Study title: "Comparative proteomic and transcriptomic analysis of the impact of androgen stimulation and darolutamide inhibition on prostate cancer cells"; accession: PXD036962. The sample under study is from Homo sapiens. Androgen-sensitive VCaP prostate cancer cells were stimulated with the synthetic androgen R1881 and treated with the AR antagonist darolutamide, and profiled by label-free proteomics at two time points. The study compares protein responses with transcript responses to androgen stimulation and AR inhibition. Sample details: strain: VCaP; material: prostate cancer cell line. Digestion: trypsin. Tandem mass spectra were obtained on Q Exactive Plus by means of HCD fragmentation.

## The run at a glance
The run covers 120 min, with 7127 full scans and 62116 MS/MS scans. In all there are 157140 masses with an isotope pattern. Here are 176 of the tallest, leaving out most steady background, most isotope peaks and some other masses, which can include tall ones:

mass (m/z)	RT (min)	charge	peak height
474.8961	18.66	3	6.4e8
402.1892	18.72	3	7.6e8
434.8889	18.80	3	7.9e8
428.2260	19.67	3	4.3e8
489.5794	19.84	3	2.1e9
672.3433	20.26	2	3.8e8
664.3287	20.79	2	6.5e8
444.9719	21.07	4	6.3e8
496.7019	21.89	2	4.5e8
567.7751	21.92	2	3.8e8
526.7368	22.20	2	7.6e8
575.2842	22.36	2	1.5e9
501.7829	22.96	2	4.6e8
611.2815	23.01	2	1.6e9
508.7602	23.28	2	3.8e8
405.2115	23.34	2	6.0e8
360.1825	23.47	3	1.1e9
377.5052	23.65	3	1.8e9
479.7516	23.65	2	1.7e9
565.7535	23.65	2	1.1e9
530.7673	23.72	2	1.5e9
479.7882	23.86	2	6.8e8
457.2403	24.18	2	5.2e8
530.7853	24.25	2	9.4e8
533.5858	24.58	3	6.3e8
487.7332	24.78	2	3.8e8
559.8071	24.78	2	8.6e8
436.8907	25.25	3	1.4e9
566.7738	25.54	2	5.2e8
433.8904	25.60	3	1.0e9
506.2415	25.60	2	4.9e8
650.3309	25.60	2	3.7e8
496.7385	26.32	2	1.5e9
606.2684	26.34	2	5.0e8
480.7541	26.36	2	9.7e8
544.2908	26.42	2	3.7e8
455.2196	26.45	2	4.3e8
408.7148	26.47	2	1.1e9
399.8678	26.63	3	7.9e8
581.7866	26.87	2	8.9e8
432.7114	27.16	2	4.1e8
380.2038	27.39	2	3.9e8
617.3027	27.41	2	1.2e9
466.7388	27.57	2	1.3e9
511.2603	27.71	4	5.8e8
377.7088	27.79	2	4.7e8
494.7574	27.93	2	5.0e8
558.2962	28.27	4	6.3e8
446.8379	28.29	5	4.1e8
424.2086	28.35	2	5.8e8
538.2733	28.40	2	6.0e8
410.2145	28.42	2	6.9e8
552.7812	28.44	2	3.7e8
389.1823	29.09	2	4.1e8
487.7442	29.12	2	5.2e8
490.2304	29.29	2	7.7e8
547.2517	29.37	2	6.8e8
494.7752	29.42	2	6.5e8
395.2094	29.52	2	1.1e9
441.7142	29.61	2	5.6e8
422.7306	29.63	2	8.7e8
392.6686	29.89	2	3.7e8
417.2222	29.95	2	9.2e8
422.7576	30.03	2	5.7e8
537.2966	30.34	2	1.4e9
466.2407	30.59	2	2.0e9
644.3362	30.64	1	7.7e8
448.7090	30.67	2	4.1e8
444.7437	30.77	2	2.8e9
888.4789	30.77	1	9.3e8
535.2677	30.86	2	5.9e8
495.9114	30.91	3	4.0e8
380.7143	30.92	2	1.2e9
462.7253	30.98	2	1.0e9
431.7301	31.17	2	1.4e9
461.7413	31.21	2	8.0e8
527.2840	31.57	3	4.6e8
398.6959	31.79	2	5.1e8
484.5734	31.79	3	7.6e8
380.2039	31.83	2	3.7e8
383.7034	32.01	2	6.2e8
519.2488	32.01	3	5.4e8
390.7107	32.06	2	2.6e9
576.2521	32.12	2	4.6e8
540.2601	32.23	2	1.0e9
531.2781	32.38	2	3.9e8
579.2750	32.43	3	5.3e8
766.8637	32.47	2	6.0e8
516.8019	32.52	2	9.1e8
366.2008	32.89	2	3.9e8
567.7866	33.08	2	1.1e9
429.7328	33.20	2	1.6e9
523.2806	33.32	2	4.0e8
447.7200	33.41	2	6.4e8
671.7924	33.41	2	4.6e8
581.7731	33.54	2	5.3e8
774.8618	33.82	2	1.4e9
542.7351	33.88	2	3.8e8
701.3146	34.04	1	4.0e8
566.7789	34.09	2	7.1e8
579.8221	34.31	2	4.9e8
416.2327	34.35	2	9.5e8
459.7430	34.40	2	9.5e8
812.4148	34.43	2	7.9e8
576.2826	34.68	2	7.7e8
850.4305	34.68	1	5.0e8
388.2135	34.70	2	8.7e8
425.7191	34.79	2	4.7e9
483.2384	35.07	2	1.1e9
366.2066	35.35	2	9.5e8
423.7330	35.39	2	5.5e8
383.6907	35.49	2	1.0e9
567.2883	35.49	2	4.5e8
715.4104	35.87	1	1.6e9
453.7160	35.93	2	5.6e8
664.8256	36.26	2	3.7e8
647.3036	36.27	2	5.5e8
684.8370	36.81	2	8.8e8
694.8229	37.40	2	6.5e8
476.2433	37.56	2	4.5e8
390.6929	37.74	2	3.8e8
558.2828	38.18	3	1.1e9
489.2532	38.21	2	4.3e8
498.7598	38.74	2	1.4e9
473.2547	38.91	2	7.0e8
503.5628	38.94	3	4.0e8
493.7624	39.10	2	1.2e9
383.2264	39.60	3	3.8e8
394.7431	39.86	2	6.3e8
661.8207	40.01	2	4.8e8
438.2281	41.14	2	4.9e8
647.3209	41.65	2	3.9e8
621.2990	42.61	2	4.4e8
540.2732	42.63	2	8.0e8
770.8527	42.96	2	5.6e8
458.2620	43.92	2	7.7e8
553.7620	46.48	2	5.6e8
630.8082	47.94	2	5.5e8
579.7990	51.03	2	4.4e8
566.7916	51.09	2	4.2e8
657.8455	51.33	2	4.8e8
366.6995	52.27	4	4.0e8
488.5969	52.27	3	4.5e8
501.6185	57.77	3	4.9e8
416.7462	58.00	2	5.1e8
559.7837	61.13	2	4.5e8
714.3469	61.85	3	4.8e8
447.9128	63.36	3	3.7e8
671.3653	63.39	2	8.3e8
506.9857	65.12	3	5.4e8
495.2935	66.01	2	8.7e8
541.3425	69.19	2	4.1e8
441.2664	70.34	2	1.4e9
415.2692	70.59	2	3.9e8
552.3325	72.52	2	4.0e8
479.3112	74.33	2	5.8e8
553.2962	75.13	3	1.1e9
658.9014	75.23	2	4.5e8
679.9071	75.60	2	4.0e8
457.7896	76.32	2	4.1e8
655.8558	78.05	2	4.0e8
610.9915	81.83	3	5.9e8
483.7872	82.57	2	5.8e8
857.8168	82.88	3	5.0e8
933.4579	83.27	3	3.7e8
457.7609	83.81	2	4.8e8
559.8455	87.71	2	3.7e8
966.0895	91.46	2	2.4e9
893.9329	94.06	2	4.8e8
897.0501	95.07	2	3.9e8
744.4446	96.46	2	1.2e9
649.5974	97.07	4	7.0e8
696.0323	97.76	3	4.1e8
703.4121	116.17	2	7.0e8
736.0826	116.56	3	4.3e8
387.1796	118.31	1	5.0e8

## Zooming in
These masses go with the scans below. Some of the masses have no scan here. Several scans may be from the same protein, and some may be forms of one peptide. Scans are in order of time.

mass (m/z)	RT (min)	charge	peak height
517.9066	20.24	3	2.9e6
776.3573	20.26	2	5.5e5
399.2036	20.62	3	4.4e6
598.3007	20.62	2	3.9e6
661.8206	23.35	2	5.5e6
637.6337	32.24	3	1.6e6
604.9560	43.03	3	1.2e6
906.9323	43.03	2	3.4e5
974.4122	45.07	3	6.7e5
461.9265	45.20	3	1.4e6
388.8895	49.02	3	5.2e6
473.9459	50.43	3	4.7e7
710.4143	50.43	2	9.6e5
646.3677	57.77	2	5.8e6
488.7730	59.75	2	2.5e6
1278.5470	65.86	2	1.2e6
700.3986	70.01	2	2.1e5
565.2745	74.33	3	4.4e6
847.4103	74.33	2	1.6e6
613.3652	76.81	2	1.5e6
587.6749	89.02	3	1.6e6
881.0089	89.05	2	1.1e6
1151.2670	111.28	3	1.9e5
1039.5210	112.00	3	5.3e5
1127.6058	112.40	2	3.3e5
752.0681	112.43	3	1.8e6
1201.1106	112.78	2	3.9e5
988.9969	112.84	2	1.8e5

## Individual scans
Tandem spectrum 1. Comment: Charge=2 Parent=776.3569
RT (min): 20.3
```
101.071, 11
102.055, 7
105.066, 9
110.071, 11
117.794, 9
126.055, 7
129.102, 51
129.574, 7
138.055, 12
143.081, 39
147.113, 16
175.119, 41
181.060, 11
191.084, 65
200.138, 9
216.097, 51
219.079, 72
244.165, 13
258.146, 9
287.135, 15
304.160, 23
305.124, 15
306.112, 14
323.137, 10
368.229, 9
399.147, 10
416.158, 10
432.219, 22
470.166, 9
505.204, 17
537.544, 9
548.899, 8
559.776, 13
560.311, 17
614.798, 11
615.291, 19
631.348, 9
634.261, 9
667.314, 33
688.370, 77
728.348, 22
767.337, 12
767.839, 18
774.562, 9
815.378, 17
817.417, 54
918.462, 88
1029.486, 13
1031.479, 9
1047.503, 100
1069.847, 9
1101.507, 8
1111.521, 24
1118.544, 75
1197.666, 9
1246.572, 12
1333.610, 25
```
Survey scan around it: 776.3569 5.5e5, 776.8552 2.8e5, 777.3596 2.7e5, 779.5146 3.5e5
Best hit: SMSQAETEGAKQER, firm, 99%
Source protein: GRIP and coiled-coil domain-containing protein 2 (GCC2, Q8IWJ2)
Fragment annotation:
* 101.071 = immonium Q
* 102.055 = immonium E
* 175.119 = y1
* 191.084 = a2
* 200.138 = int AK
* 216.097 = int SQ
* 219.079 = b2
* 287.135 = y2-NH3
* 304.160 = y2
* 306.112 = b3
* 416.158 = b4-H2O
* 432.219 = y3
* 505.204 = b5
* 559.776 = y10++
* 560.311 = y4
* 614.798 = y11-H2O++
* 615.291 = y11-NH3++
* 631.348 = y5
* 634.261 = b6
* 667.314 = y12++
* 688.370 = y6
* 767.337 = parent-H2O++
* 767.839 = parent-NH3++
* 817.417 = y7
* 918.462 = y8
* 1029.486 = y9-H2O
* 1047.503 = y9
* 1101.507 = y10-NH3
* 1118.544 = y10
* 1333.610 = y12

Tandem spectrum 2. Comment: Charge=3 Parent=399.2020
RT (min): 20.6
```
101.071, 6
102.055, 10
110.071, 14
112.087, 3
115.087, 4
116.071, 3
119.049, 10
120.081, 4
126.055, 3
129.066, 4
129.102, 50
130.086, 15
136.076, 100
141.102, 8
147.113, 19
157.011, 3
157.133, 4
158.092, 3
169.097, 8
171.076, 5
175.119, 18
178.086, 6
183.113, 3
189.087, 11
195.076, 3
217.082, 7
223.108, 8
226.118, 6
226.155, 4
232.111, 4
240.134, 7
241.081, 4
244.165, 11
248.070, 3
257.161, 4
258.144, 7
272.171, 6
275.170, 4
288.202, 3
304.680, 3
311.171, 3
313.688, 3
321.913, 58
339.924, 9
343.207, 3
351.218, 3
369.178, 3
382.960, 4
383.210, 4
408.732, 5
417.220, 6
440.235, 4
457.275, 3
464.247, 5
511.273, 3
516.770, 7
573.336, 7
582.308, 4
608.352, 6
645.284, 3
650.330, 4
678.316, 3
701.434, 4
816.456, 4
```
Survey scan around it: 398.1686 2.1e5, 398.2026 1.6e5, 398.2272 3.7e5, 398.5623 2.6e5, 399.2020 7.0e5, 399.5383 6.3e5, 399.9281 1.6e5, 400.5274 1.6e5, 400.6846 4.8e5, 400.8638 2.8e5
Best hit: YSEDKANLQK, firm, 99%
Source protein: GRIP and coiled-coil domain-containing protein 2 (GCC2, Q8IWJ2)
Fragment annotation:
* 101.071 = immonium Q
* 102.055 = immonium E
* 129.102 = y1-H2O
* 130.086 = y1-NH3
* 136.076 = immonium Y
* 147.113 = y1
* 223.108 = a2
* 257.161 = y2-H2O
* 258.144 = y2-NH3
* 275.170 = y2
* 351.218 = y6++
* 408.732 = y7++
* 464.247 = y8-H2O++
* 516.770 = y9++
* 573.336 = y5
* 701.434 = y6
* 816.456 = y7

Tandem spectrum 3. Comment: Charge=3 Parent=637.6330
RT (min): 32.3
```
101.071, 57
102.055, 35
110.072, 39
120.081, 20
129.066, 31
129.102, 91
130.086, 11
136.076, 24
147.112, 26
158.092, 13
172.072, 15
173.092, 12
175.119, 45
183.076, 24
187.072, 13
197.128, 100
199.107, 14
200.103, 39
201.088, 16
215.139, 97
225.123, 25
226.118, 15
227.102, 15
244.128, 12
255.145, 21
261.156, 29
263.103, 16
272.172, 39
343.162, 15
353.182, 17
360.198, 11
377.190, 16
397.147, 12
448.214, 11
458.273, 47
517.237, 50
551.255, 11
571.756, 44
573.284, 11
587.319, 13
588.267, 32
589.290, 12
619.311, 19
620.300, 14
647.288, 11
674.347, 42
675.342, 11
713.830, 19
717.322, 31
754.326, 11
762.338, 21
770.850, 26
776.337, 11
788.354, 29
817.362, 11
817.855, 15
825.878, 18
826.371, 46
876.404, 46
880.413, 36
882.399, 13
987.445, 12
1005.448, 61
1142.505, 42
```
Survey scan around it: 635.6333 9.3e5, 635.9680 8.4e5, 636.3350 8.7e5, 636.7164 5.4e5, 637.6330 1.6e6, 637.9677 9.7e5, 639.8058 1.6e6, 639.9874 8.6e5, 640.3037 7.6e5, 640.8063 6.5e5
Best hit: EIQNGNLHESDSESVPR, firm, 99%
Source protein: Kinectin (KTN1, Q86UP2)
Fragment annotation:
* 101.071 = immonium Q
* 102.055 = a1
* 110.072 = immonium H
* 158.092 = y1-NH3
* 172.072 = int NG
* 175.119 = y1
* 197.128 = int VP
* 215.139 = a2
* 225.123 = b2-H2O
* 255.145 = y2-NH3
* 272.172 = y2
* 353.182 = b3-H2O
* 458.273 = y4
* 571.756 = y10++
* 587.319 = y5
* 674.347 = y6
* 713.830 = y13++
* 762.338 = y14-NH3++
* 770.850 = y14++
* 825.878 = y15-H2O++
* 826.371 = y15-NH3++
* 876.404 = y8
* 987.445 = y9-H2O
* 1005.448 = y9
* 1142.505 = y10

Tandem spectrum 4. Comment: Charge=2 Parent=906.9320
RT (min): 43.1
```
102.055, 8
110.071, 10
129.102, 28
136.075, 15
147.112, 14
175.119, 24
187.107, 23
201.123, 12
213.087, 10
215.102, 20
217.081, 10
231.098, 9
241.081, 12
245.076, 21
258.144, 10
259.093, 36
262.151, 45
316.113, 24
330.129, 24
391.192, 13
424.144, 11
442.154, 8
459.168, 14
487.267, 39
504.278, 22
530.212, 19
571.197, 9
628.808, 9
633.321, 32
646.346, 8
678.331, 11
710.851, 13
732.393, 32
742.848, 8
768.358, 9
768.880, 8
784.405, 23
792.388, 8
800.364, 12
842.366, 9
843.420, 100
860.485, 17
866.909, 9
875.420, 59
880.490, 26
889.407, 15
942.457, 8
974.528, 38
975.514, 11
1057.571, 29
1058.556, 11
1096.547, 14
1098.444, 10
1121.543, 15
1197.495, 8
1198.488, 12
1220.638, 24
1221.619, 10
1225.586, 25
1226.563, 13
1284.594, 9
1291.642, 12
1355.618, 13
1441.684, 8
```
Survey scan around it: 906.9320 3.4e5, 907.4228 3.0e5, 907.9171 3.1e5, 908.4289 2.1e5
Best hit: EEISEESEPHGSLLEK, good, 90%
Source protein: Zinc finger protein 3 homolog (ZFP3, Q96NJ6)
Fragment annotation:
* 102.055 = a1
* 110.071 = immonium H
* 129.102 = y1-H2O
* 147.112 = y1
* 231.098 = a2
* 241.081 = b2-H2O
* 258.144 = y2-H2O
* 259.093 = b2
* 768.880 = y14-H2O++
* 880.490 = y8
* 1096.547 = y10
* 1441.684 = y13
Probably mixed in: DVDEAYM[Oxidation]NKVELESR (2+, m/z 907.42): y1 175.119, b2 215.102, y2 262.151, b3 330.129, y3 391.192, y4 504.278, b5 530.212, y5 633.321, y6 732.393, y7 860.485, y8 974.528

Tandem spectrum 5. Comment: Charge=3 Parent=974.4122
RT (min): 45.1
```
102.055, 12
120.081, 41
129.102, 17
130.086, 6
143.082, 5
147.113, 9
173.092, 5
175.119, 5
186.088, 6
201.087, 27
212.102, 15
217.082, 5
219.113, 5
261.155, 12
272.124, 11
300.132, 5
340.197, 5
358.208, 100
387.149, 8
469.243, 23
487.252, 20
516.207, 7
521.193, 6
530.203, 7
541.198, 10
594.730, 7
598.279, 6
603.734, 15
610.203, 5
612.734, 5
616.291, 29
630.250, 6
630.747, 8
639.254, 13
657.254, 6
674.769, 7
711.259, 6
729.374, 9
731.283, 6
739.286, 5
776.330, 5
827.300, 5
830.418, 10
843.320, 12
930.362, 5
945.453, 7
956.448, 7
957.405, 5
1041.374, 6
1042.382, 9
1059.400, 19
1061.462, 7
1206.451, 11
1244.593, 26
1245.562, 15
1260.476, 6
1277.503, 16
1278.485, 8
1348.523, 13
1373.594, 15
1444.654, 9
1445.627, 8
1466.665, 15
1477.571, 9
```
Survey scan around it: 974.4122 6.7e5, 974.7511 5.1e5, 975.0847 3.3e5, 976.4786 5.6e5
Best hit: DSSHNSTNSEFAAEAEGQNDTIEEPNK, firm, 99%
Source protein: 3'-5' RNA nuclease TATDN2 (TATDN2, Q93075)
Fragment annotation:
* 102.055 = immonium E
* 120.081 = immonium F
* 129.102 = y1-H2O
* 130.086 = y1-NH3
* 143.082 = int AA
* 147.113 = y1
* 173.092 = int AE-CO
* 186.088 = int GQ
* 201.087 = int AE
* 212.102 = int PN
* 217.082 = int SE
* 219.113 = int FA
* 261.155 = y2
* 272.124 = int AAE
* 300.132 = y5-NH3++
* 340.197 = y3-H2O
* 358.208 = y3
* 387.149 = int EAEG
* 469.243 = y4-H2O
* 487.252 = y4
* 521.193 = b10-H2O++
* 530.203 = b10++
* 541.198 = b5
* 594.730 = b11-H2O++
* 598.279 = y5-H2O
* 603.734 = b11++
* 616.291 = y5
* 630.250 = b12-H2O++
* 630.747 = b12-NH3++
* 639.254 = b12++
* 674.769 = b13++
* 711.259 = b7-H2O
* 729.374 = y6
* 739.286 = b14++
* 830.418 = y7
* 843.320 = b8
* 930.362 = b9
* 945.453 = y8
* 1041.374 = b10-H2O
* 1042.382 = b10-NH3
* 1059.400 = b10
* 1206.451 = b11
* 1244.593 = y11
* 1260.476 = b12-NH3
* 1277.503 = b12
* 1348.523 = b13
* 1373.594 = y12
* 1444.654 = y13
* 1477.571 = b14

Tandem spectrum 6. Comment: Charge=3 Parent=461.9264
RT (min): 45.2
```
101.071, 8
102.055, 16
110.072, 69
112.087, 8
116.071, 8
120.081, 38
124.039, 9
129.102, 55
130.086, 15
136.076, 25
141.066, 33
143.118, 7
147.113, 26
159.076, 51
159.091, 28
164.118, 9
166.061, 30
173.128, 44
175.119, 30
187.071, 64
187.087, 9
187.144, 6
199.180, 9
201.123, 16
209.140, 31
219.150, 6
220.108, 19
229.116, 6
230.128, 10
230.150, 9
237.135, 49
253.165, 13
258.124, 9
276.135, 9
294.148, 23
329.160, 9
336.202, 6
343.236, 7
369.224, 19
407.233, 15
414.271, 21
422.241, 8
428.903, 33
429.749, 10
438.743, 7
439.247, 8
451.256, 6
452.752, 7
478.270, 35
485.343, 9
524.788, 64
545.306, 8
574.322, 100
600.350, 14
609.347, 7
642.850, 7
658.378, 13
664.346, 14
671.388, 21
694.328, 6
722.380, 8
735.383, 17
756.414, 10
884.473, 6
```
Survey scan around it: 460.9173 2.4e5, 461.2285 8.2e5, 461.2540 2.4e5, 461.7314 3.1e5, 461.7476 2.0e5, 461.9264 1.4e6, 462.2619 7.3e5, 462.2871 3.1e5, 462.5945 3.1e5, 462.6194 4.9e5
Best hit: VHVFQFTRPPR, firm, 99%
Source protein: Ectonucleoside triphosphate diphosphohydrolase 6 (ENTPD6, O75354)
Fragment annotation:
* 101.071 = immonium Q
* 110.072 = immonium H
* 112.087 = immonium R-NH3
* 120.081 = immonium F
* 175.119 = y1
* 209.140 = a2
* 237.135 = b2
* 336.202 = b3
* 369.224 = y3
* 428.903 = y10+++
* 451.256 = y7++
* 524.788 = y8++
* 574.322 = y9++
* 609.347 = y5-NH3
* 642.850 = y10++
* 756.414 = y6-NH3
* 884.473 = y7-NH3

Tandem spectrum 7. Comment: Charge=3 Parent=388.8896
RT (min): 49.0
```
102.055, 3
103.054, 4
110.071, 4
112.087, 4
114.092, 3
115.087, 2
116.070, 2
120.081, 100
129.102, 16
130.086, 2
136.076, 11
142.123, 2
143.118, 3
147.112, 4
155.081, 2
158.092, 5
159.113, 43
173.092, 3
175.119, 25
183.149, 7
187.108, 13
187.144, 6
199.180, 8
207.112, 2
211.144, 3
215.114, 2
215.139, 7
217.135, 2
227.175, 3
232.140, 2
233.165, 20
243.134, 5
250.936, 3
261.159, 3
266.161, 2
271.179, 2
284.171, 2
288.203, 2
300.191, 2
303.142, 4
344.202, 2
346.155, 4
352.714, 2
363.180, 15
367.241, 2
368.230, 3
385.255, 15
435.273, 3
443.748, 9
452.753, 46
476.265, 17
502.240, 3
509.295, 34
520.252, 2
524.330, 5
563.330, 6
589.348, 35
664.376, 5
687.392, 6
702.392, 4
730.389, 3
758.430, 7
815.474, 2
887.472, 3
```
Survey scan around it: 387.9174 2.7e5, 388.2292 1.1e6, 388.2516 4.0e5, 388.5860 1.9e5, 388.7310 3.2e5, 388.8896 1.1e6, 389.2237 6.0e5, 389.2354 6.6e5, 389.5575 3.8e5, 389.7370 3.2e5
Best hit: none found

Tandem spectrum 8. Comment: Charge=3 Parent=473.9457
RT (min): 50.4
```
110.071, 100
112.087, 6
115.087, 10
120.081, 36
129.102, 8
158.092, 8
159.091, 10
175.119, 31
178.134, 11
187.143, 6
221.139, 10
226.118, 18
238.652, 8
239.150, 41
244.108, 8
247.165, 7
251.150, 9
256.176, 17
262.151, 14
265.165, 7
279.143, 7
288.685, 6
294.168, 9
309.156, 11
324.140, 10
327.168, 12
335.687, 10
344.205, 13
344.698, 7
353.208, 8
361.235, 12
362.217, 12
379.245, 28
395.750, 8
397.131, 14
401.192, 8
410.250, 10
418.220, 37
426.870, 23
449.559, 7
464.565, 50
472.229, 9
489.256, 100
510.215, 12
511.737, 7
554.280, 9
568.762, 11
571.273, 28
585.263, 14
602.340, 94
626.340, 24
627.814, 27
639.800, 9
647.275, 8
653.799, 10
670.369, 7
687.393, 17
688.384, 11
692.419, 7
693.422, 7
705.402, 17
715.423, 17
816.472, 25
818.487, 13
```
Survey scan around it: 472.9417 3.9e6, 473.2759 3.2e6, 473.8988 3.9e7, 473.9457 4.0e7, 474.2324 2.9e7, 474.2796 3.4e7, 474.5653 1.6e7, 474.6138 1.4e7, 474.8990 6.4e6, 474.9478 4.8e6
Best hit: KIHPQTIIAGWR, firm, 99%
Source protein: T-complex protein 1 subunit beta (CCT2, P78371)
Fragment annotation:
* 110.071 = immonium H
* 112.087 = immonium R-NH3
* 158.092 = y1-NH3
* 159.091 = immonium W
* 175.119 = y1
* 226.118 = int PQ
* 238.652 = b4++
* 244.108 = int GW
* 251.150 = int IH
* 294.168 = b5-NH3++
* 309.156 = int PQT-H2O
* 327.168 = int PQT
* 353.208 = b6++
* 361.235 = b3-H2O
* 362.217 = b3-NH3
* 379.245 = b3
* 401.192 = y3-NH3
* 418.220 = y3
* 472.229 = y4-NH3
* 489.256 = y4
* 602.340 = y5
* 687.393 = b6-H2O
* 705.402 = b6
* 715.423 = y6
* 816.472 = y7
* 818.487 = b7

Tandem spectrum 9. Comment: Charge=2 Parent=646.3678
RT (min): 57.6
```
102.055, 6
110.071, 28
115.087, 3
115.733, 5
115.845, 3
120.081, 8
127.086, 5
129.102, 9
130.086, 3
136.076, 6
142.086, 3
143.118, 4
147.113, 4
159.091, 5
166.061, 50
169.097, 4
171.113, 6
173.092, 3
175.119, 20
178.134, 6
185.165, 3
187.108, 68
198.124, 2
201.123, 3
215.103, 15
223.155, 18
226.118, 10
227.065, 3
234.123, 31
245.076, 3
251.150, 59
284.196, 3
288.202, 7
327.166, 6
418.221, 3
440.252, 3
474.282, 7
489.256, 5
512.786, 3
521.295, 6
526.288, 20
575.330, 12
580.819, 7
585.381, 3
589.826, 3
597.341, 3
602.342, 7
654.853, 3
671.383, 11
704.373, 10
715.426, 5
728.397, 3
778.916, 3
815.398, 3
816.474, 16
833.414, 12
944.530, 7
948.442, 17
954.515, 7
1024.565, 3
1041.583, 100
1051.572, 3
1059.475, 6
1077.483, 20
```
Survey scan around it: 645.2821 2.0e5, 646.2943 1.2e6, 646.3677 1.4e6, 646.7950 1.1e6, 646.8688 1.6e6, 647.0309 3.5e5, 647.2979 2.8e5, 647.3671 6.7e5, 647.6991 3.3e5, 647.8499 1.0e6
Against scan 8, this peptide measures about 128.09 Da lighter. The peaks in common include that scan's y1, y3, y4, y5, y6 and y7. Moved by the same mass: that scan's b3 to 251.150 (b2 here).
Best hit: IHPQTIIAGWR, firm, 99%
Source protein: T-complex protein 1 subunit beta (CCT2, P78371)
Fragment annotation:
* 110.071 = immonium H
* 159.091 = immonium W
* 175.119 = y1
* 198.124 = int PQ-CO
* 223.155 = a2
* 226.118 = int PQ
* 251.150 = b2
* 327.166 = int PQT
* 418.221 = y3
* 440.252 = int PQTI
* 489.256 = y4
* 512.786 = y9-NH3++
* 521.295 = y9++
* 580.819 = y10-H2O++
* 589.826 = y10++
* 602.342 = y5
* 715.426 = y6
* 816.474 = y7
* 944.530 = y8
* 1024.565 = y9-NH3
* 1041.583 = y9
Probably mixed in: DVEDEETWIR (2+, m/z 646.30): b2 215.103, y2 288.202, y3 474.282, y4 575.330, y5 704.373, y6 833.414, y7 948.442, y8 1077.483

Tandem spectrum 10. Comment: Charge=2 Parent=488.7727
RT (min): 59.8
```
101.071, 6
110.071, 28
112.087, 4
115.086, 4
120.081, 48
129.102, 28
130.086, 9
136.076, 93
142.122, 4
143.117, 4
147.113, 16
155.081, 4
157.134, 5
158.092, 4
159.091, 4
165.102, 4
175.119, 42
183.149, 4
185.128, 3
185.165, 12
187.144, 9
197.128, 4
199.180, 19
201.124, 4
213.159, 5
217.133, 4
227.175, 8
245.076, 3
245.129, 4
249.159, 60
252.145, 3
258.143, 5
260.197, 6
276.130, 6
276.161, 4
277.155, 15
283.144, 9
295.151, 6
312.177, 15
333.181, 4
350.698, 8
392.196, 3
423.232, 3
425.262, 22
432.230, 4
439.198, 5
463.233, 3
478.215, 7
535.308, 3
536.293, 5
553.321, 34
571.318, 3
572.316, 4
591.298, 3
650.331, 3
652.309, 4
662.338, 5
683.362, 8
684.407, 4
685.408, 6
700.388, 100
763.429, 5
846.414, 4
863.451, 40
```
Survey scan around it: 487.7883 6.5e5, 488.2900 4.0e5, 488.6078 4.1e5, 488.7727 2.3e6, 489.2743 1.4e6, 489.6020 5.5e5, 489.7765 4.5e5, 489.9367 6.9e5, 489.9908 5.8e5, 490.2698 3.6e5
Best hit: YIFQLHR, tentative, 60% or IYFQLHR, tentative, 40%
Source protein: Kyphoscoliosis peptidase (KY, Q8NBH2), if the peptide is right
Fragment annotation (top candidate):
* 101.071 = immonium Q
* 110.071 = immonium H
* 112.087 = immonium R-NH3
* 120.081 = immonium F
* 136.076 = immonium Y
* 158.092 = y1-NH3
* 175.119 = y1
* 249.159 = a2
* 277.155 = b2
* 295.151 = y2-NH3
* 312.177 = y2
* 350.698 = y5++
* 425.262 = y3
* 535.308 = y4-H2O
* 536.293 = y4-NH3
* 553.321 = y4
* 683.362 = y5-NH3
* 700.388 = y5

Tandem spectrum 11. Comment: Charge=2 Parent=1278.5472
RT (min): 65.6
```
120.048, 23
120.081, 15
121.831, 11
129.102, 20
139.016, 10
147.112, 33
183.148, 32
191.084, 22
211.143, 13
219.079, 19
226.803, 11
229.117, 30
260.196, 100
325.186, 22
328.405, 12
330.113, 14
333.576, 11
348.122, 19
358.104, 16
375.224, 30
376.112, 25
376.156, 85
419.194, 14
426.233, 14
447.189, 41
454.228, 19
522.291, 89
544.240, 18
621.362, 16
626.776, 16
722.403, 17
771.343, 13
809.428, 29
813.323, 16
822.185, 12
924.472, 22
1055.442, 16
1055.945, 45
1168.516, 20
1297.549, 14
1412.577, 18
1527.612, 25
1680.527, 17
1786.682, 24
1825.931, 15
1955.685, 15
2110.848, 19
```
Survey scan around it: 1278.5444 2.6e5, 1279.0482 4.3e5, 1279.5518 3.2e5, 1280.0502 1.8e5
Best hit: VEM[Oxidation]APLNEEDDEDEDSTVFDIK, firm, 99%
Source protein: Membrane protein FAM174B (FAM174B, Q3ZCQ3)
Fragment annotation:
* 120.081 = immonium F
* 129.102 = y1-H2O
* 147.112 = y1
* 183.148 = int PL-CO
* 191.084 = int M[Oxidation]A-CO
* 211.143 = int PL
* 219.079 = int M[Oxidation]A
* 229.117 = b2
* 260.196 = y2
* 325.186 = int PLN
* 330.113 = int EM[Oxidation]A-H2O
* 348.122 = int EM[Oxidation]A
* 375.224 = y3
* 376.156 = b3
* 419.194 = a4
* 447.189 = b4
* 454.228 = int PLNE
* 522.291 = y4
* 544.240 = b5
* 621.362 = y5
* 722.403 = y6
* 809.428 = y7
* 924.472 = y8
* 1055.442 = y18++
* 1168.516 = y10
* 1527.612 = y13

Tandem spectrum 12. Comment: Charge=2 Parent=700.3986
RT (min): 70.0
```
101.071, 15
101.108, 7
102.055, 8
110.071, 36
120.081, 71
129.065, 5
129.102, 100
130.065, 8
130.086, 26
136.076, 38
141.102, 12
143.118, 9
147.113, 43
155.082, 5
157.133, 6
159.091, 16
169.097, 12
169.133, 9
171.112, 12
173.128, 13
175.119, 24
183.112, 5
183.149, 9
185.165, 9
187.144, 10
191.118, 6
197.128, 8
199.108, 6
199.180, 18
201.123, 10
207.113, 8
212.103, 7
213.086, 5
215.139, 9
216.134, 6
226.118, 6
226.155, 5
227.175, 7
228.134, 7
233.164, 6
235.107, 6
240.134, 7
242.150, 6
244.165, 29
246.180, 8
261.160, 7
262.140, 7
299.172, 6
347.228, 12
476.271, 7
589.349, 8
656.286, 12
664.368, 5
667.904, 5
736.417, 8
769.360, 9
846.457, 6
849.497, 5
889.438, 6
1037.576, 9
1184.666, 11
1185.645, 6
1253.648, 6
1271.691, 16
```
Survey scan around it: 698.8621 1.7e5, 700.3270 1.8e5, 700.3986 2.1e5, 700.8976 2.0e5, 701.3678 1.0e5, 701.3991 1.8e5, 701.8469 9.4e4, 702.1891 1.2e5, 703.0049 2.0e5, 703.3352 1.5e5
Best hit: KSFSTLFLETVK, firm, 99%
Source protein: Centromere protein C (CENPC, Q03188)
Fragment annotation:
* 101.108 = a1
* 102.055 = immonium E
* 120.081 = immonium F
* 129.102 = y1-H2O
* 130.086 = y1-NH3
* 147.113 = y1
* 199.108 = b2-NH3
* 216.134 = b2
* 246.180 = y2
* 347.228 = y3
* 476.271 = y4
* 589.349 = y5
* 664.368 = b6
* 736.417 = y6
* 849.497 = y7
* 1037.576 = y9
* 1184.666 = y10
* 1271.691 = y11

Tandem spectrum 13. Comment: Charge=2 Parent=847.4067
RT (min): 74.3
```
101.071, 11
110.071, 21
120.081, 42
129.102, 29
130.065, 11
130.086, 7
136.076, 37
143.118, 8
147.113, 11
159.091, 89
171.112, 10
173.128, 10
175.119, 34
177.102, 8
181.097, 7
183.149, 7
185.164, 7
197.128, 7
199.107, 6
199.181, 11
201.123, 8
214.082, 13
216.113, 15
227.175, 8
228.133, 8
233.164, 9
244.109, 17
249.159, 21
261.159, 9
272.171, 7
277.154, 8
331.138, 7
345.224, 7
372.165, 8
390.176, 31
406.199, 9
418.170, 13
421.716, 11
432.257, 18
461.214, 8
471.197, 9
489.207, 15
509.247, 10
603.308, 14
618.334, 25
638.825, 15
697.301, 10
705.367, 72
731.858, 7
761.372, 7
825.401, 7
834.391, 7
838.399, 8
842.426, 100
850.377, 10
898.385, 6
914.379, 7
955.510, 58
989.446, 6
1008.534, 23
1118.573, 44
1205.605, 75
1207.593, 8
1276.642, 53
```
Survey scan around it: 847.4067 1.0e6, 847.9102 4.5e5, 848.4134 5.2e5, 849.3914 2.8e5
Best hit: SSGWASYLHSWSGLR, firm, 99%
Source protein: GRIP and coiled-coil domain-containing protein 2 (GCC2, Q8IWJ2)
Fragment annotation:
* 110.071 = immonium H
* 136.076 = immonium Y
* 143.118 = int GL-CO
* 159.091 = immonium W
* 171.112 = int GL
* 175.119 = y1
* 214.082 = b3-H2O
* 216.113 = int GW-CO
* 244.109 = int GW
* 249.159 = int YL-CO
* 277.154 = int YL
* 331.138 = int SGW
* 345.224 = y3
* 390.176 = a4
* 418.170 = b4
* 421.716 = y7++
* 432.257 = y4
* 461.214 = a5
* 471.197 = b5-H2O
* 489.207 = b5
* 603.308 = y10++
* 618.334 = y5
* 638.825 = y11++
* 705.367 = y6
* 731.858 = y12++
* 825.401 = y7-NH3
* 838.399 = parent-H2O++
* 842.426 = y7
* 955.510 = y8
* 989.446 = b9
* 1118.573 = y9
* 1205.605 = y10
* 1276.642 = y11

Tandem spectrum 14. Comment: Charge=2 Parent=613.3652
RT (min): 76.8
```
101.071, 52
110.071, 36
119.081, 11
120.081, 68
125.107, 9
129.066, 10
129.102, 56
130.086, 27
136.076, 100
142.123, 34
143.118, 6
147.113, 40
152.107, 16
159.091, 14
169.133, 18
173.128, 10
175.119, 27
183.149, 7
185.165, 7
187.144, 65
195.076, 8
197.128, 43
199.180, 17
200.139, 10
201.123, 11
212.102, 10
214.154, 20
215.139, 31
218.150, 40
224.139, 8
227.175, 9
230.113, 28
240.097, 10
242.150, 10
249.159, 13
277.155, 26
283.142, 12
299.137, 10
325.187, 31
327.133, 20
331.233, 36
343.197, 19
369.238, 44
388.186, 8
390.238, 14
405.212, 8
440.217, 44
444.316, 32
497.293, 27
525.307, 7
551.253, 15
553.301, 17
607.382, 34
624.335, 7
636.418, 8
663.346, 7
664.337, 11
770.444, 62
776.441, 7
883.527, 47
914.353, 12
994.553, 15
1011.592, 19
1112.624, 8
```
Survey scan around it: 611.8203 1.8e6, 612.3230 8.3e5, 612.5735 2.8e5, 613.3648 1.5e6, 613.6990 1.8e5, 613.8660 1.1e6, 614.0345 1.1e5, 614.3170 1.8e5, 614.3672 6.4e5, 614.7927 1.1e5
Best hit: LTQLYYLLAK, firm, 99%
Source protein: ADP-ribosylhydrolase ARH1 (ADPRH, P54922)
Fragment annotation:
* 101.071 = immonium Q
* 129.102 = y1-H2O
* 130.086 = y1-NH3
* 136.076 = immonium Y
* 147.113 = y1
* 187.144 = a2
* 197.128 = b2-H2O
* 199.180 = int LL-CO
* 200.139 = y2-H2O
* 201.123 = y2-NH3
* 212.102 = int TQ-H2O
* 214.154 = int QL-CO
* 215.139 = b2
* 218.150 = y2
* 227.175 = int LL
* 230.113 = int TQ
* 242.150 = int QL
* 249.159 = int LY-CO
* 277.155 = int LY
* 299.137 = int YY-CO
* 325.187 = b3-H2O
* 327.133 = int YY
* 331.233 = y3
* 343.197 = b3
* 390.238 = int YLL
* 405.212 = int QLY
* 440.217 = int LYY
* 444.316 = y4
* 553.301 = int LYYL
* 607.382 = y5
* 770.444 = y6
* 883.527 = y7
* 994.553 = y8-NH3
* 1011.592 = y8
* 1112.624 = y9

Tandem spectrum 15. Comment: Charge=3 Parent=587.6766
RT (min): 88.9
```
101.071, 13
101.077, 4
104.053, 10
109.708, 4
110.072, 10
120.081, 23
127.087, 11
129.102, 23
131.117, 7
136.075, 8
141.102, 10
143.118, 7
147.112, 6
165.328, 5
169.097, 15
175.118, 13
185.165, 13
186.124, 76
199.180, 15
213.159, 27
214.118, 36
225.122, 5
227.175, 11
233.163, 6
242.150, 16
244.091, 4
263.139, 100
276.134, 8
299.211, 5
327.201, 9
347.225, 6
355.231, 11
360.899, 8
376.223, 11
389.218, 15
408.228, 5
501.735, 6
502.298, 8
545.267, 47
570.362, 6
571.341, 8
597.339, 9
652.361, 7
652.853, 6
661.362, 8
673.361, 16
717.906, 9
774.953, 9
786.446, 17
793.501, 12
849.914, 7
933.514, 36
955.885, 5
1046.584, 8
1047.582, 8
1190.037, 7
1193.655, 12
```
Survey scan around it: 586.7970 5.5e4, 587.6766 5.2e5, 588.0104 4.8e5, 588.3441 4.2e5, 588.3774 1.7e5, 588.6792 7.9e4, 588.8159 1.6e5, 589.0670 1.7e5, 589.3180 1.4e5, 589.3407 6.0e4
Best hit: NVLLQFIFLKPGSER, firm, 99%
Source protein: GRIP and coiled-coil domain-containing protein 2 (GCC2, Q8IWJ2) (or a close relative)
Fragment annotation:
* 101.071 = immonium Q
* 120.081 = immonium F
* 175.118 = y1
* 185.165 = int VL-CO
* 186.124 = a2
* 199.180 = int LL-CO
* 213.159 = int VL
* 214.118 = b2
* 227.175 = int LL
* 242.150 = int LQ
* 276.134 = int QF
* 299.211 = a3
* 327.201 = b3
* 355.231 = int LLQ
* 389.218 = int LQF
* 408.228 = int FIF
* 502.298 = int LLQF
* 545.267 = y5
* 597.339 = y10++
* 652.361 = y11-H2O++
* 652.853 = y11-NH3++
* 661.362 = y11++
* 673.361 = y6
* 717.906 = y12++
* 786.446 = y7
* 933.514 = y8
* 1046.584 = y9
* 1047.582 = y9 isotope
* 1193.655 = y10

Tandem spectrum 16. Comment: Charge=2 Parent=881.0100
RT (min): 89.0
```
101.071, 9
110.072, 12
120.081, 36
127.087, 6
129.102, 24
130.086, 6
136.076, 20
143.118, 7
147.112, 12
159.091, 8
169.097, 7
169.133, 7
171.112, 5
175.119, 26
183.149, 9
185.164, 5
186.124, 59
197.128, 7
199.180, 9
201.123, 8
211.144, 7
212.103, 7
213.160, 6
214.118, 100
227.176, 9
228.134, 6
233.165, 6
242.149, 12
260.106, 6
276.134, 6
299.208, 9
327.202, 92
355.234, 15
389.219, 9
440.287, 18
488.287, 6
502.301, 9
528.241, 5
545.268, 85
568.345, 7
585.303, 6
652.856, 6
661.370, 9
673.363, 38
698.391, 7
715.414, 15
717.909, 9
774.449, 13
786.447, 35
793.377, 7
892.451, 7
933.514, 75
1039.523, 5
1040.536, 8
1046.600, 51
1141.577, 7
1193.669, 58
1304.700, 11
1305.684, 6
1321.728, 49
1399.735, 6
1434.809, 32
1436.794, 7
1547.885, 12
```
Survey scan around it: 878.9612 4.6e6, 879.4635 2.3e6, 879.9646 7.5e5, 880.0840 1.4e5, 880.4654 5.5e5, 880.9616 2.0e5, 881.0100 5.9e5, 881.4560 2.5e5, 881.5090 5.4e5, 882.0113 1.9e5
Same neutral mass as scan 15, at another charge and at about the same time. Recurring here: scan 15's y5, y6, y7, y8, y9, y10, y11++ and y12++.
Best hit: NVLLQFIFLKPGSER, firm, 99%
Source protein: GRIP and coiled-coil domain-containing protein 2 (GCC2, Q8IWJ2) (or a close relative)
Fragment annotation:
* 101.071 = immonium Q
* 120.081 = immonium F
* 175.119 = y1
* 185.164 = int VL-CO
* 186.124 = a2
* 199.180 = int LL-CO
* 213.160 = int VL
* 214.118 = b2
* 227.176 = int LL
* 242.149 = int LQ
* 276.134 = int QF
* 299.208 = a3
* 327.202 = b3
* 355.234 = int LLQ
* 389.219 = int LQF
* 440.287 = b4
* 502.301 = int LLQF
* 528.241 = y5-NH3
* 545.268 = y5
* 568.345 = b5
* 652.856 = y11-NH3++
* 661.370 = y11++
* 673.363 = y6
* 698.391 = b6-NH3
* 715.414 = b6
* 717.909 = y12++
* 774.449 = y13++
* 786.447 = y7
* 933.514 = y8
* 1046.600 = y9
* 1193.669 = y10
* 1304.700 = y11-NH3
* 1321.728 = y11
* 1434.809 = y12
* 1547.885 = y13

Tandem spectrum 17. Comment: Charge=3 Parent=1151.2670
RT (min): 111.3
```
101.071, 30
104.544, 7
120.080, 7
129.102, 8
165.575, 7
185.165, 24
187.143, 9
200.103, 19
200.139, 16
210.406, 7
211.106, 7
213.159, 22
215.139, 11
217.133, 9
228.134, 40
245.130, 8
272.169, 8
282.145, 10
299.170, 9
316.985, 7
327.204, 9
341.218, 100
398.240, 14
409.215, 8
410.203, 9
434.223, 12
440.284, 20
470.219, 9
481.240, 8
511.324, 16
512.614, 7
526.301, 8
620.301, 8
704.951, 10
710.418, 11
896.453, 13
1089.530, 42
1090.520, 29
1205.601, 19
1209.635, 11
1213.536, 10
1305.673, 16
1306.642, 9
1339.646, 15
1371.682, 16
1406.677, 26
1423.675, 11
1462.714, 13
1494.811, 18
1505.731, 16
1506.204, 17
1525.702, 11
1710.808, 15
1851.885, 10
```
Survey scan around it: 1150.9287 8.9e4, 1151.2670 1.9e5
Best hit: IVQVAQAMSLTEDVLAAALADHLPEDKWSAEK picked at isotope +2, good, 90%
Source protein: GPI-anchor transamidase component PIGS (PIGS, Q96S52)
Fragment annotation:
* 101.071 = immonium Q
* 129.102 = y1-H2O
* 185.165 = a2
* 213.159 = b2
* 299.170 = int QVA
* 341.218 = b3
* 398.240 = int VQVA
* 434.223 = y4
* 440.284 = b4
* 470.219 = int PEDK
* 511.324 = b5
* 620.301 = y5
* 710.418 = b7
* 1089.530 = y9
* 1339.646 = y11
* 1505.731 = y28++
* 1525.702 = y13

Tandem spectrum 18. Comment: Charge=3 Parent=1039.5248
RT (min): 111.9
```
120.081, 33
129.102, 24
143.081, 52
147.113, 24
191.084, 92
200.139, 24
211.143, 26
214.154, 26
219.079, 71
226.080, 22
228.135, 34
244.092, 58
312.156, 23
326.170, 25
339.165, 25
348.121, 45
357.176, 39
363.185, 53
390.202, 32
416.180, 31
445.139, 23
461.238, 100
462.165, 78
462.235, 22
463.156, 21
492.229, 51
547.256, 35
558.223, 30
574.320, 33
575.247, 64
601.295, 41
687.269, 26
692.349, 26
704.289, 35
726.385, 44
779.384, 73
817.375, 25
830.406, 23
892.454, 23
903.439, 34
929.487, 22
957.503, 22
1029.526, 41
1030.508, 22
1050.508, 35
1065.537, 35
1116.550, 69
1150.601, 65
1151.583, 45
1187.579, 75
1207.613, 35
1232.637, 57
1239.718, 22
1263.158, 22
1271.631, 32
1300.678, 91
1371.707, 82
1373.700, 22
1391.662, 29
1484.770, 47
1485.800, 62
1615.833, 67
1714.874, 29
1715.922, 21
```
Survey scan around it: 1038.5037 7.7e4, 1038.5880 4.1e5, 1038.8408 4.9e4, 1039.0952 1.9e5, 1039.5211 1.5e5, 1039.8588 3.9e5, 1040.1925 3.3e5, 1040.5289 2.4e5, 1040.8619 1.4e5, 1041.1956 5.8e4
Best hit: SMENIELGLSEAQVMLALASHLSTVESEK, firm, 99%
Source protein: Kinesin light chain 4 (KLC4, Q9NSK0)
Fragment annotation:
* 129.102 = y1-H2O
* 147.113 = y1
* 191.084 = a2
* 200.139 = int NI-CO
* 219.079 = b2
* 226.080 = int EN-H2O
* 228.135 = int NI
* 244.092 = int EN
* 339.165 = int ENI-H2O
* 348.121 = b3
* 357.176 = int ENI
* 363.185 = y3
* 445.139 = b4-NH3
* 462.165 = b4
* 492.229 = y4
* 547.256 = a5
* 558.223 = b5-NH3
* 575.247 = b5
* 687.269 = b6-NH3
* 692.349 = y6
* 704.289 = b6
* 779.384 = y7
* 817.375 = b7
* 892.454 = y8
* 957.503 = y18++
* 1029.526 = y9
* 1065.537 = y20++
* 1116.550 = y10
* 1150.601 = y22++
* 1187.579 = y11
* 1263.158 = y24-NH3++
* 1300.678 = y12
* 1371.707 = y13
* 1615.833 = y15

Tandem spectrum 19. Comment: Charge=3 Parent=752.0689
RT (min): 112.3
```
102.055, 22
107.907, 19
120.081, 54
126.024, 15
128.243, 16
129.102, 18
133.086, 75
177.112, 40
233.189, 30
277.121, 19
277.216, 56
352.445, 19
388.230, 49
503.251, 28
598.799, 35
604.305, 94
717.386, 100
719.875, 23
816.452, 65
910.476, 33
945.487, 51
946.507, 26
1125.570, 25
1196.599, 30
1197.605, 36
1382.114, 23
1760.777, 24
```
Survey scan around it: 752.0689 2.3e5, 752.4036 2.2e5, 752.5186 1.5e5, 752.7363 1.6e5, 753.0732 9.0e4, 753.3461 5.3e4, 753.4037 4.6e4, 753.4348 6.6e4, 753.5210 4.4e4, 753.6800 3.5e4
Best hit: AAELFHQLSQALEVLTDAAAR, good, 90%
Source protein: DnaJ homolog subfamily C member 17 (DNAJC17, Q9NVM6)
Fragment annotation:
* 102.055 = immonium E
* 120.081 = immonium F
* 388.230 = y4
* 503.251 = y5
* 598.799 = b11++
* 604.305 = y6
* 717.386 = y7
* 719.875 = b13++
* 816.452 = y8
* 910.476 = b8
* 945.487 = y9
* 1125.570 = b10
* 1196.599 = b11
* 1197.605 = b11 isotope

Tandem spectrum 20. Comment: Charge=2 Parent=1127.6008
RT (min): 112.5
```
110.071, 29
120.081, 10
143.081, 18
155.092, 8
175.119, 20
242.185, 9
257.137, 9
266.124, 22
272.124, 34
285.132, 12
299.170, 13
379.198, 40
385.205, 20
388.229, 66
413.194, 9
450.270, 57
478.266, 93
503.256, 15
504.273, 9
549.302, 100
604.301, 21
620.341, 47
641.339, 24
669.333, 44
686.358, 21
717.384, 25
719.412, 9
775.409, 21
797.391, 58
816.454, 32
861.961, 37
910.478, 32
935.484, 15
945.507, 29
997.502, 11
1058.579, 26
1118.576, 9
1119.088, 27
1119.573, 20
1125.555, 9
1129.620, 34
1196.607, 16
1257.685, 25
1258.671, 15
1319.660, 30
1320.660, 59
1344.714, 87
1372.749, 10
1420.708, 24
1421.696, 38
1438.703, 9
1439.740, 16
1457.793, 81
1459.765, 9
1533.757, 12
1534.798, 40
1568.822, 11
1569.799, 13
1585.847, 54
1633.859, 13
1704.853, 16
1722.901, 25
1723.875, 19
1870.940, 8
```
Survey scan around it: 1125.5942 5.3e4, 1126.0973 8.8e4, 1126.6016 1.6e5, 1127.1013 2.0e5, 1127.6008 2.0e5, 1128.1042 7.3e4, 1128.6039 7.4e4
Same neutral mass as scan 19, at another charge and at about the same time. The peaks in common include that scan's b10, b11, y4, y5, y6, y7, y8 and y9.
Best hit: AAELFHQLSQALEVLTDAAAR, firm, 99%
Source protein: DnaJ homolog subfamily C member 17 (DNAJC17, Q9NVM6)
Fragment annotation:
* 110.071 = immonium H
* 120.081 = immonium F
* 143.081 = b2
* 175.119 = y1
* 257.137 = int FH-CO
* 266.124 = int HQ
* 272.124 = b3
* 285.132 = int FH
* 385.205 = b4
* 388.229 = y4
* 413.194 = int FHQ
* 503.256 = y5
* 604.301 = y6
* 620.341 = y12-H2O++
* 641.339 = a6
* 669.333 = b6
* 717.384 = y7
* 797.391 = b7
* 816.454 = y8
* 861.961 = y16++
* 910.478 = b8
* 935.484 = y17++
* 945.507 = y9
* 997.502 = b9
* 1058.579 = y10
* 1118.576 = parent-H2O++
* 1119.088 = parent-NH3++
* 1125.555 = b10
* 1129.620 = y11
* 1196.607 = b11
* 1257.685 = y12
* 1344.714 = y13
* 1420.708 = b13-H2O
* 1421.696 = b13-NH3
* 1457.793 = y14
* 1568.822 = y15-NH3
* 1585.847 = y15
* 1633.859 = b15-NH3
* 1722.901 = y16

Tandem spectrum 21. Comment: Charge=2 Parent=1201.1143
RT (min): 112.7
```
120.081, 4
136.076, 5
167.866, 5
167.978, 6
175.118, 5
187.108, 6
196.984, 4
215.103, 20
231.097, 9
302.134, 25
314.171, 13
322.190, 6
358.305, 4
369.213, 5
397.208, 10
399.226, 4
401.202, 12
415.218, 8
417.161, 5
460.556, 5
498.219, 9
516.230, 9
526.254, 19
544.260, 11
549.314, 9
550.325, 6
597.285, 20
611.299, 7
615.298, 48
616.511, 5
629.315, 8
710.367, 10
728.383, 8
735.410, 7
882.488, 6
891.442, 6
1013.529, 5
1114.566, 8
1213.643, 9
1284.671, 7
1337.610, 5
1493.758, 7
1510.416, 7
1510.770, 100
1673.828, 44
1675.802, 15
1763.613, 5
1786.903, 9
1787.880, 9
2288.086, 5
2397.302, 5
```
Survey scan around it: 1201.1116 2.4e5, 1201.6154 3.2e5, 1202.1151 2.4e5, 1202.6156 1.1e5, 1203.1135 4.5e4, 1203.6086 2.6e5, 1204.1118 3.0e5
Best hit: DVVTEAIYPEAVTMFSVNLFR, firm, 99%
Source protein: Serine/threonine-protein phosphatase 2A 56 kDa regulatory subunit delta isoform (PPP2R5D, Q14738)
Fragment annotation:
* 120.081 = immonium F
* 136.076 = immonium Y
* 175.118 = y1
* 187.108 = a2
* 215.103 = b2
* 231.097 = int TE
* 302.134 = int TEA
* 314.171 = b3
* 322.190 = y2
* 397.208 = b4-H2O
* 401.202 = int VTEA
* 415.218 = b4
* 526.254 = b5-H2O
* 544.260 = b5
* 549.314 = y4
* 597.285 = b6-H2O
* 615.298 = b6
* 710.367 = b7-H2O
* 728.383 = b7
* 735.410 = y6
* 882.488 = y7
* 891.442 = b8
* 1013.529 = y8
* 1114.566 = y9
* 1213.643 = y10
* 1284.671 = y11
* 1493.758 = y13-NH3
* 1510.770 = y13
* 1673.828 = y14
* 1786.903 = y15

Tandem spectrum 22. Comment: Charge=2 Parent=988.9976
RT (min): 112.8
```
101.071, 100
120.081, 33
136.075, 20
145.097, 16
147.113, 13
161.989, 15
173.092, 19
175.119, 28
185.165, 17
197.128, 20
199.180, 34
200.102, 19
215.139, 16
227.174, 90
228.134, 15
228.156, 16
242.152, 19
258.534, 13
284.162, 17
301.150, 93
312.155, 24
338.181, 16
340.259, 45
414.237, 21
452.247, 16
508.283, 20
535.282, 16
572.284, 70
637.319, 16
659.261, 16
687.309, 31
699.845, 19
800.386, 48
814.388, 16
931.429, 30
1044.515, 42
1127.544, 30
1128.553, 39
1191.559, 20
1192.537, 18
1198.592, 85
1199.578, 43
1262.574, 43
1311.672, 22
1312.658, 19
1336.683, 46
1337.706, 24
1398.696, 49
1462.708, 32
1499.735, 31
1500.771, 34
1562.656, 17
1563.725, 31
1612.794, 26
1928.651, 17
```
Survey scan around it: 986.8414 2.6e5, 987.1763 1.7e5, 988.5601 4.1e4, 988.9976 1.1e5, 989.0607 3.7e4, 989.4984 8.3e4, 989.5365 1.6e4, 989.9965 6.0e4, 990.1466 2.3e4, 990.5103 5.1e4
Best hit: TAQLTSLAM[Oxidation]LMLDSFYR, firm, 99%
Source protein: Myotubularin (MTM1, Q13496)
Fragment annotation:
* 101.071 = immonium Q
* 120.081 = immonium F
* 136.075 = immonium Y
* 145.097 = a2
* 173.092 = b2
* 175.119 = y1
* 301.150 = b3
* 338.181 = y2
* 414.237 = b4
* 572.284 = y4
* 687.309 = y5
* 800.386 = y6
* 931.429 = y7
* 1044.515 = y8
* 1191.559 = y9
* 1198.592 = y10-CH4SO
* 1262.574 = y10
* 1311.672 = y11-CH4SO
* 1462.708 = y12
* 1563.725 = y13

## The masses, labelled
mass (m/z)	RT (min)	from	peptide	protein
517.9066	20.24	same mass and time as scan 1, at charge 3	SMSQAETEGAKQER	GCC2
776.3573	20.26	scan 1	SMSQAETEGAKQER	GCC2
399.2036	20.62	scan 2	YSEDKANLQK	GCC2
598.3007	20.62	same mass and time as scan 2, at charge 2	YSEDKANLQK	GCC2
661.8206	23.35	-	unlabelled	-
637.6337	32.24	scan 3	EIQNGNLHESDSESVPR	KTN1
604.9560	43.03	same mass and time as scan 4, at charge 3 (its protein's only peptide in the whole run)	EEISEESEPHGSLLEK	ZFP3 (rests on one peptide)
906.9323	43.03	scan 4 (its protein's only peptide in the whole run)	EEISEESEPHGSLLEK	ZFP3 (rests on one peptide)
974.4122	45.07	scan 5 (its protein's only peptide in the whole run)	DSSHNSTNSEFAAEAEGQNDTIEEPNK	TATDN2 (rests on one peptide)
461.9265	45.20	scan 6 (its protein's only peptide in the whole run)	VHVFQFTRPPR	ENTPD6 (rests on one peptide)
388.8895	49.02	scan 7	unlabelled	-
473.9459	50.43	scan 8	KIHPQTIIAGWR	CCT2
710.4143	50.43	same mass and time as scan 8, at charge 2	KIHPQTIIAGWR	CCT2
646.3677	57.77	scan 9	IHPQTIIAGWR	CCT2
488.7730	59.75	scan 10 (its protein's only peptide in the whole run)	YIFQLHR (uncertain)	KY, if the peptide is right (rests on one peptide)
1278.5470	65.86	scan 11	VEM[Oxidation]APLNEEDDEDEDSTVFDIK	FAM174B
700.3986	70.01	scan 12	KSFSTLFLETVK	CENPC
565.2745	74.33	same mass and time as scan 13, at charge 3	SSGWASYLHSWSGLR	GCC2
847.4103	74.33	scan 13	SSGWASYLHSWSGLR	GCC2
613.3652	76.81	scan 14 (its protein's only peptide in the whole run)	LTQLYYLLAK	ADPRH (rests on one peptide)
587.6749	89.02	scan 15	NVLLQFIFLKPGSER	GCC2 (or a close relative)
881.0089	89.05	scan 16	NVLLQFIFLKPGSER	GCC2 (or a close relative)
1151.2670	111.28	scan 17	IVQVAQAMSLTEDVLAAALADHLPEDKWSAEK picked at isotope +2	PIGS
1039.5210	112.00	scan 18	SMENIELGLSEAQVMLALASHLSTVESEK	KLC4
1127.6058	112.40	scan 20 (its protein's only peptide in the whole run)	AAELFHQLSQALEVLTDAAAR	DNAJC17 (rests on one peptide)
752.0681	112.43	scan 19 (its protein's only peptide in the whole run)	AAELFHQLSQALEVLTDAAAR	DNAJC17 (rests on one peptide)
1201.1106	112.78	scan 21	DVVTEAIYPEAVTMFSVNLFR	PPP2R5D
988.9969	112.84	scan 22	TAQLTSLAM[Oxidation]LMLDSFYR	MTM1

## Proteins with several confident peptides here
- Scans 1, 2, 13, 15 and 16: 4 peptides of GRIP and coiled-coil domain-containing protein 2 (GCC2, Q8IWJ2). These scans cover residues 145-154, 1338-1351, 1621-1635 and 1670-1684 of its 1684 residues. 1 of the peptides could also come from a close relative.
- Scans 8 and 9: 2 peptides of T-complex protein 1 subunit beta (CCT2, P78371). These scans cover residues 120-131 of its 535 residues.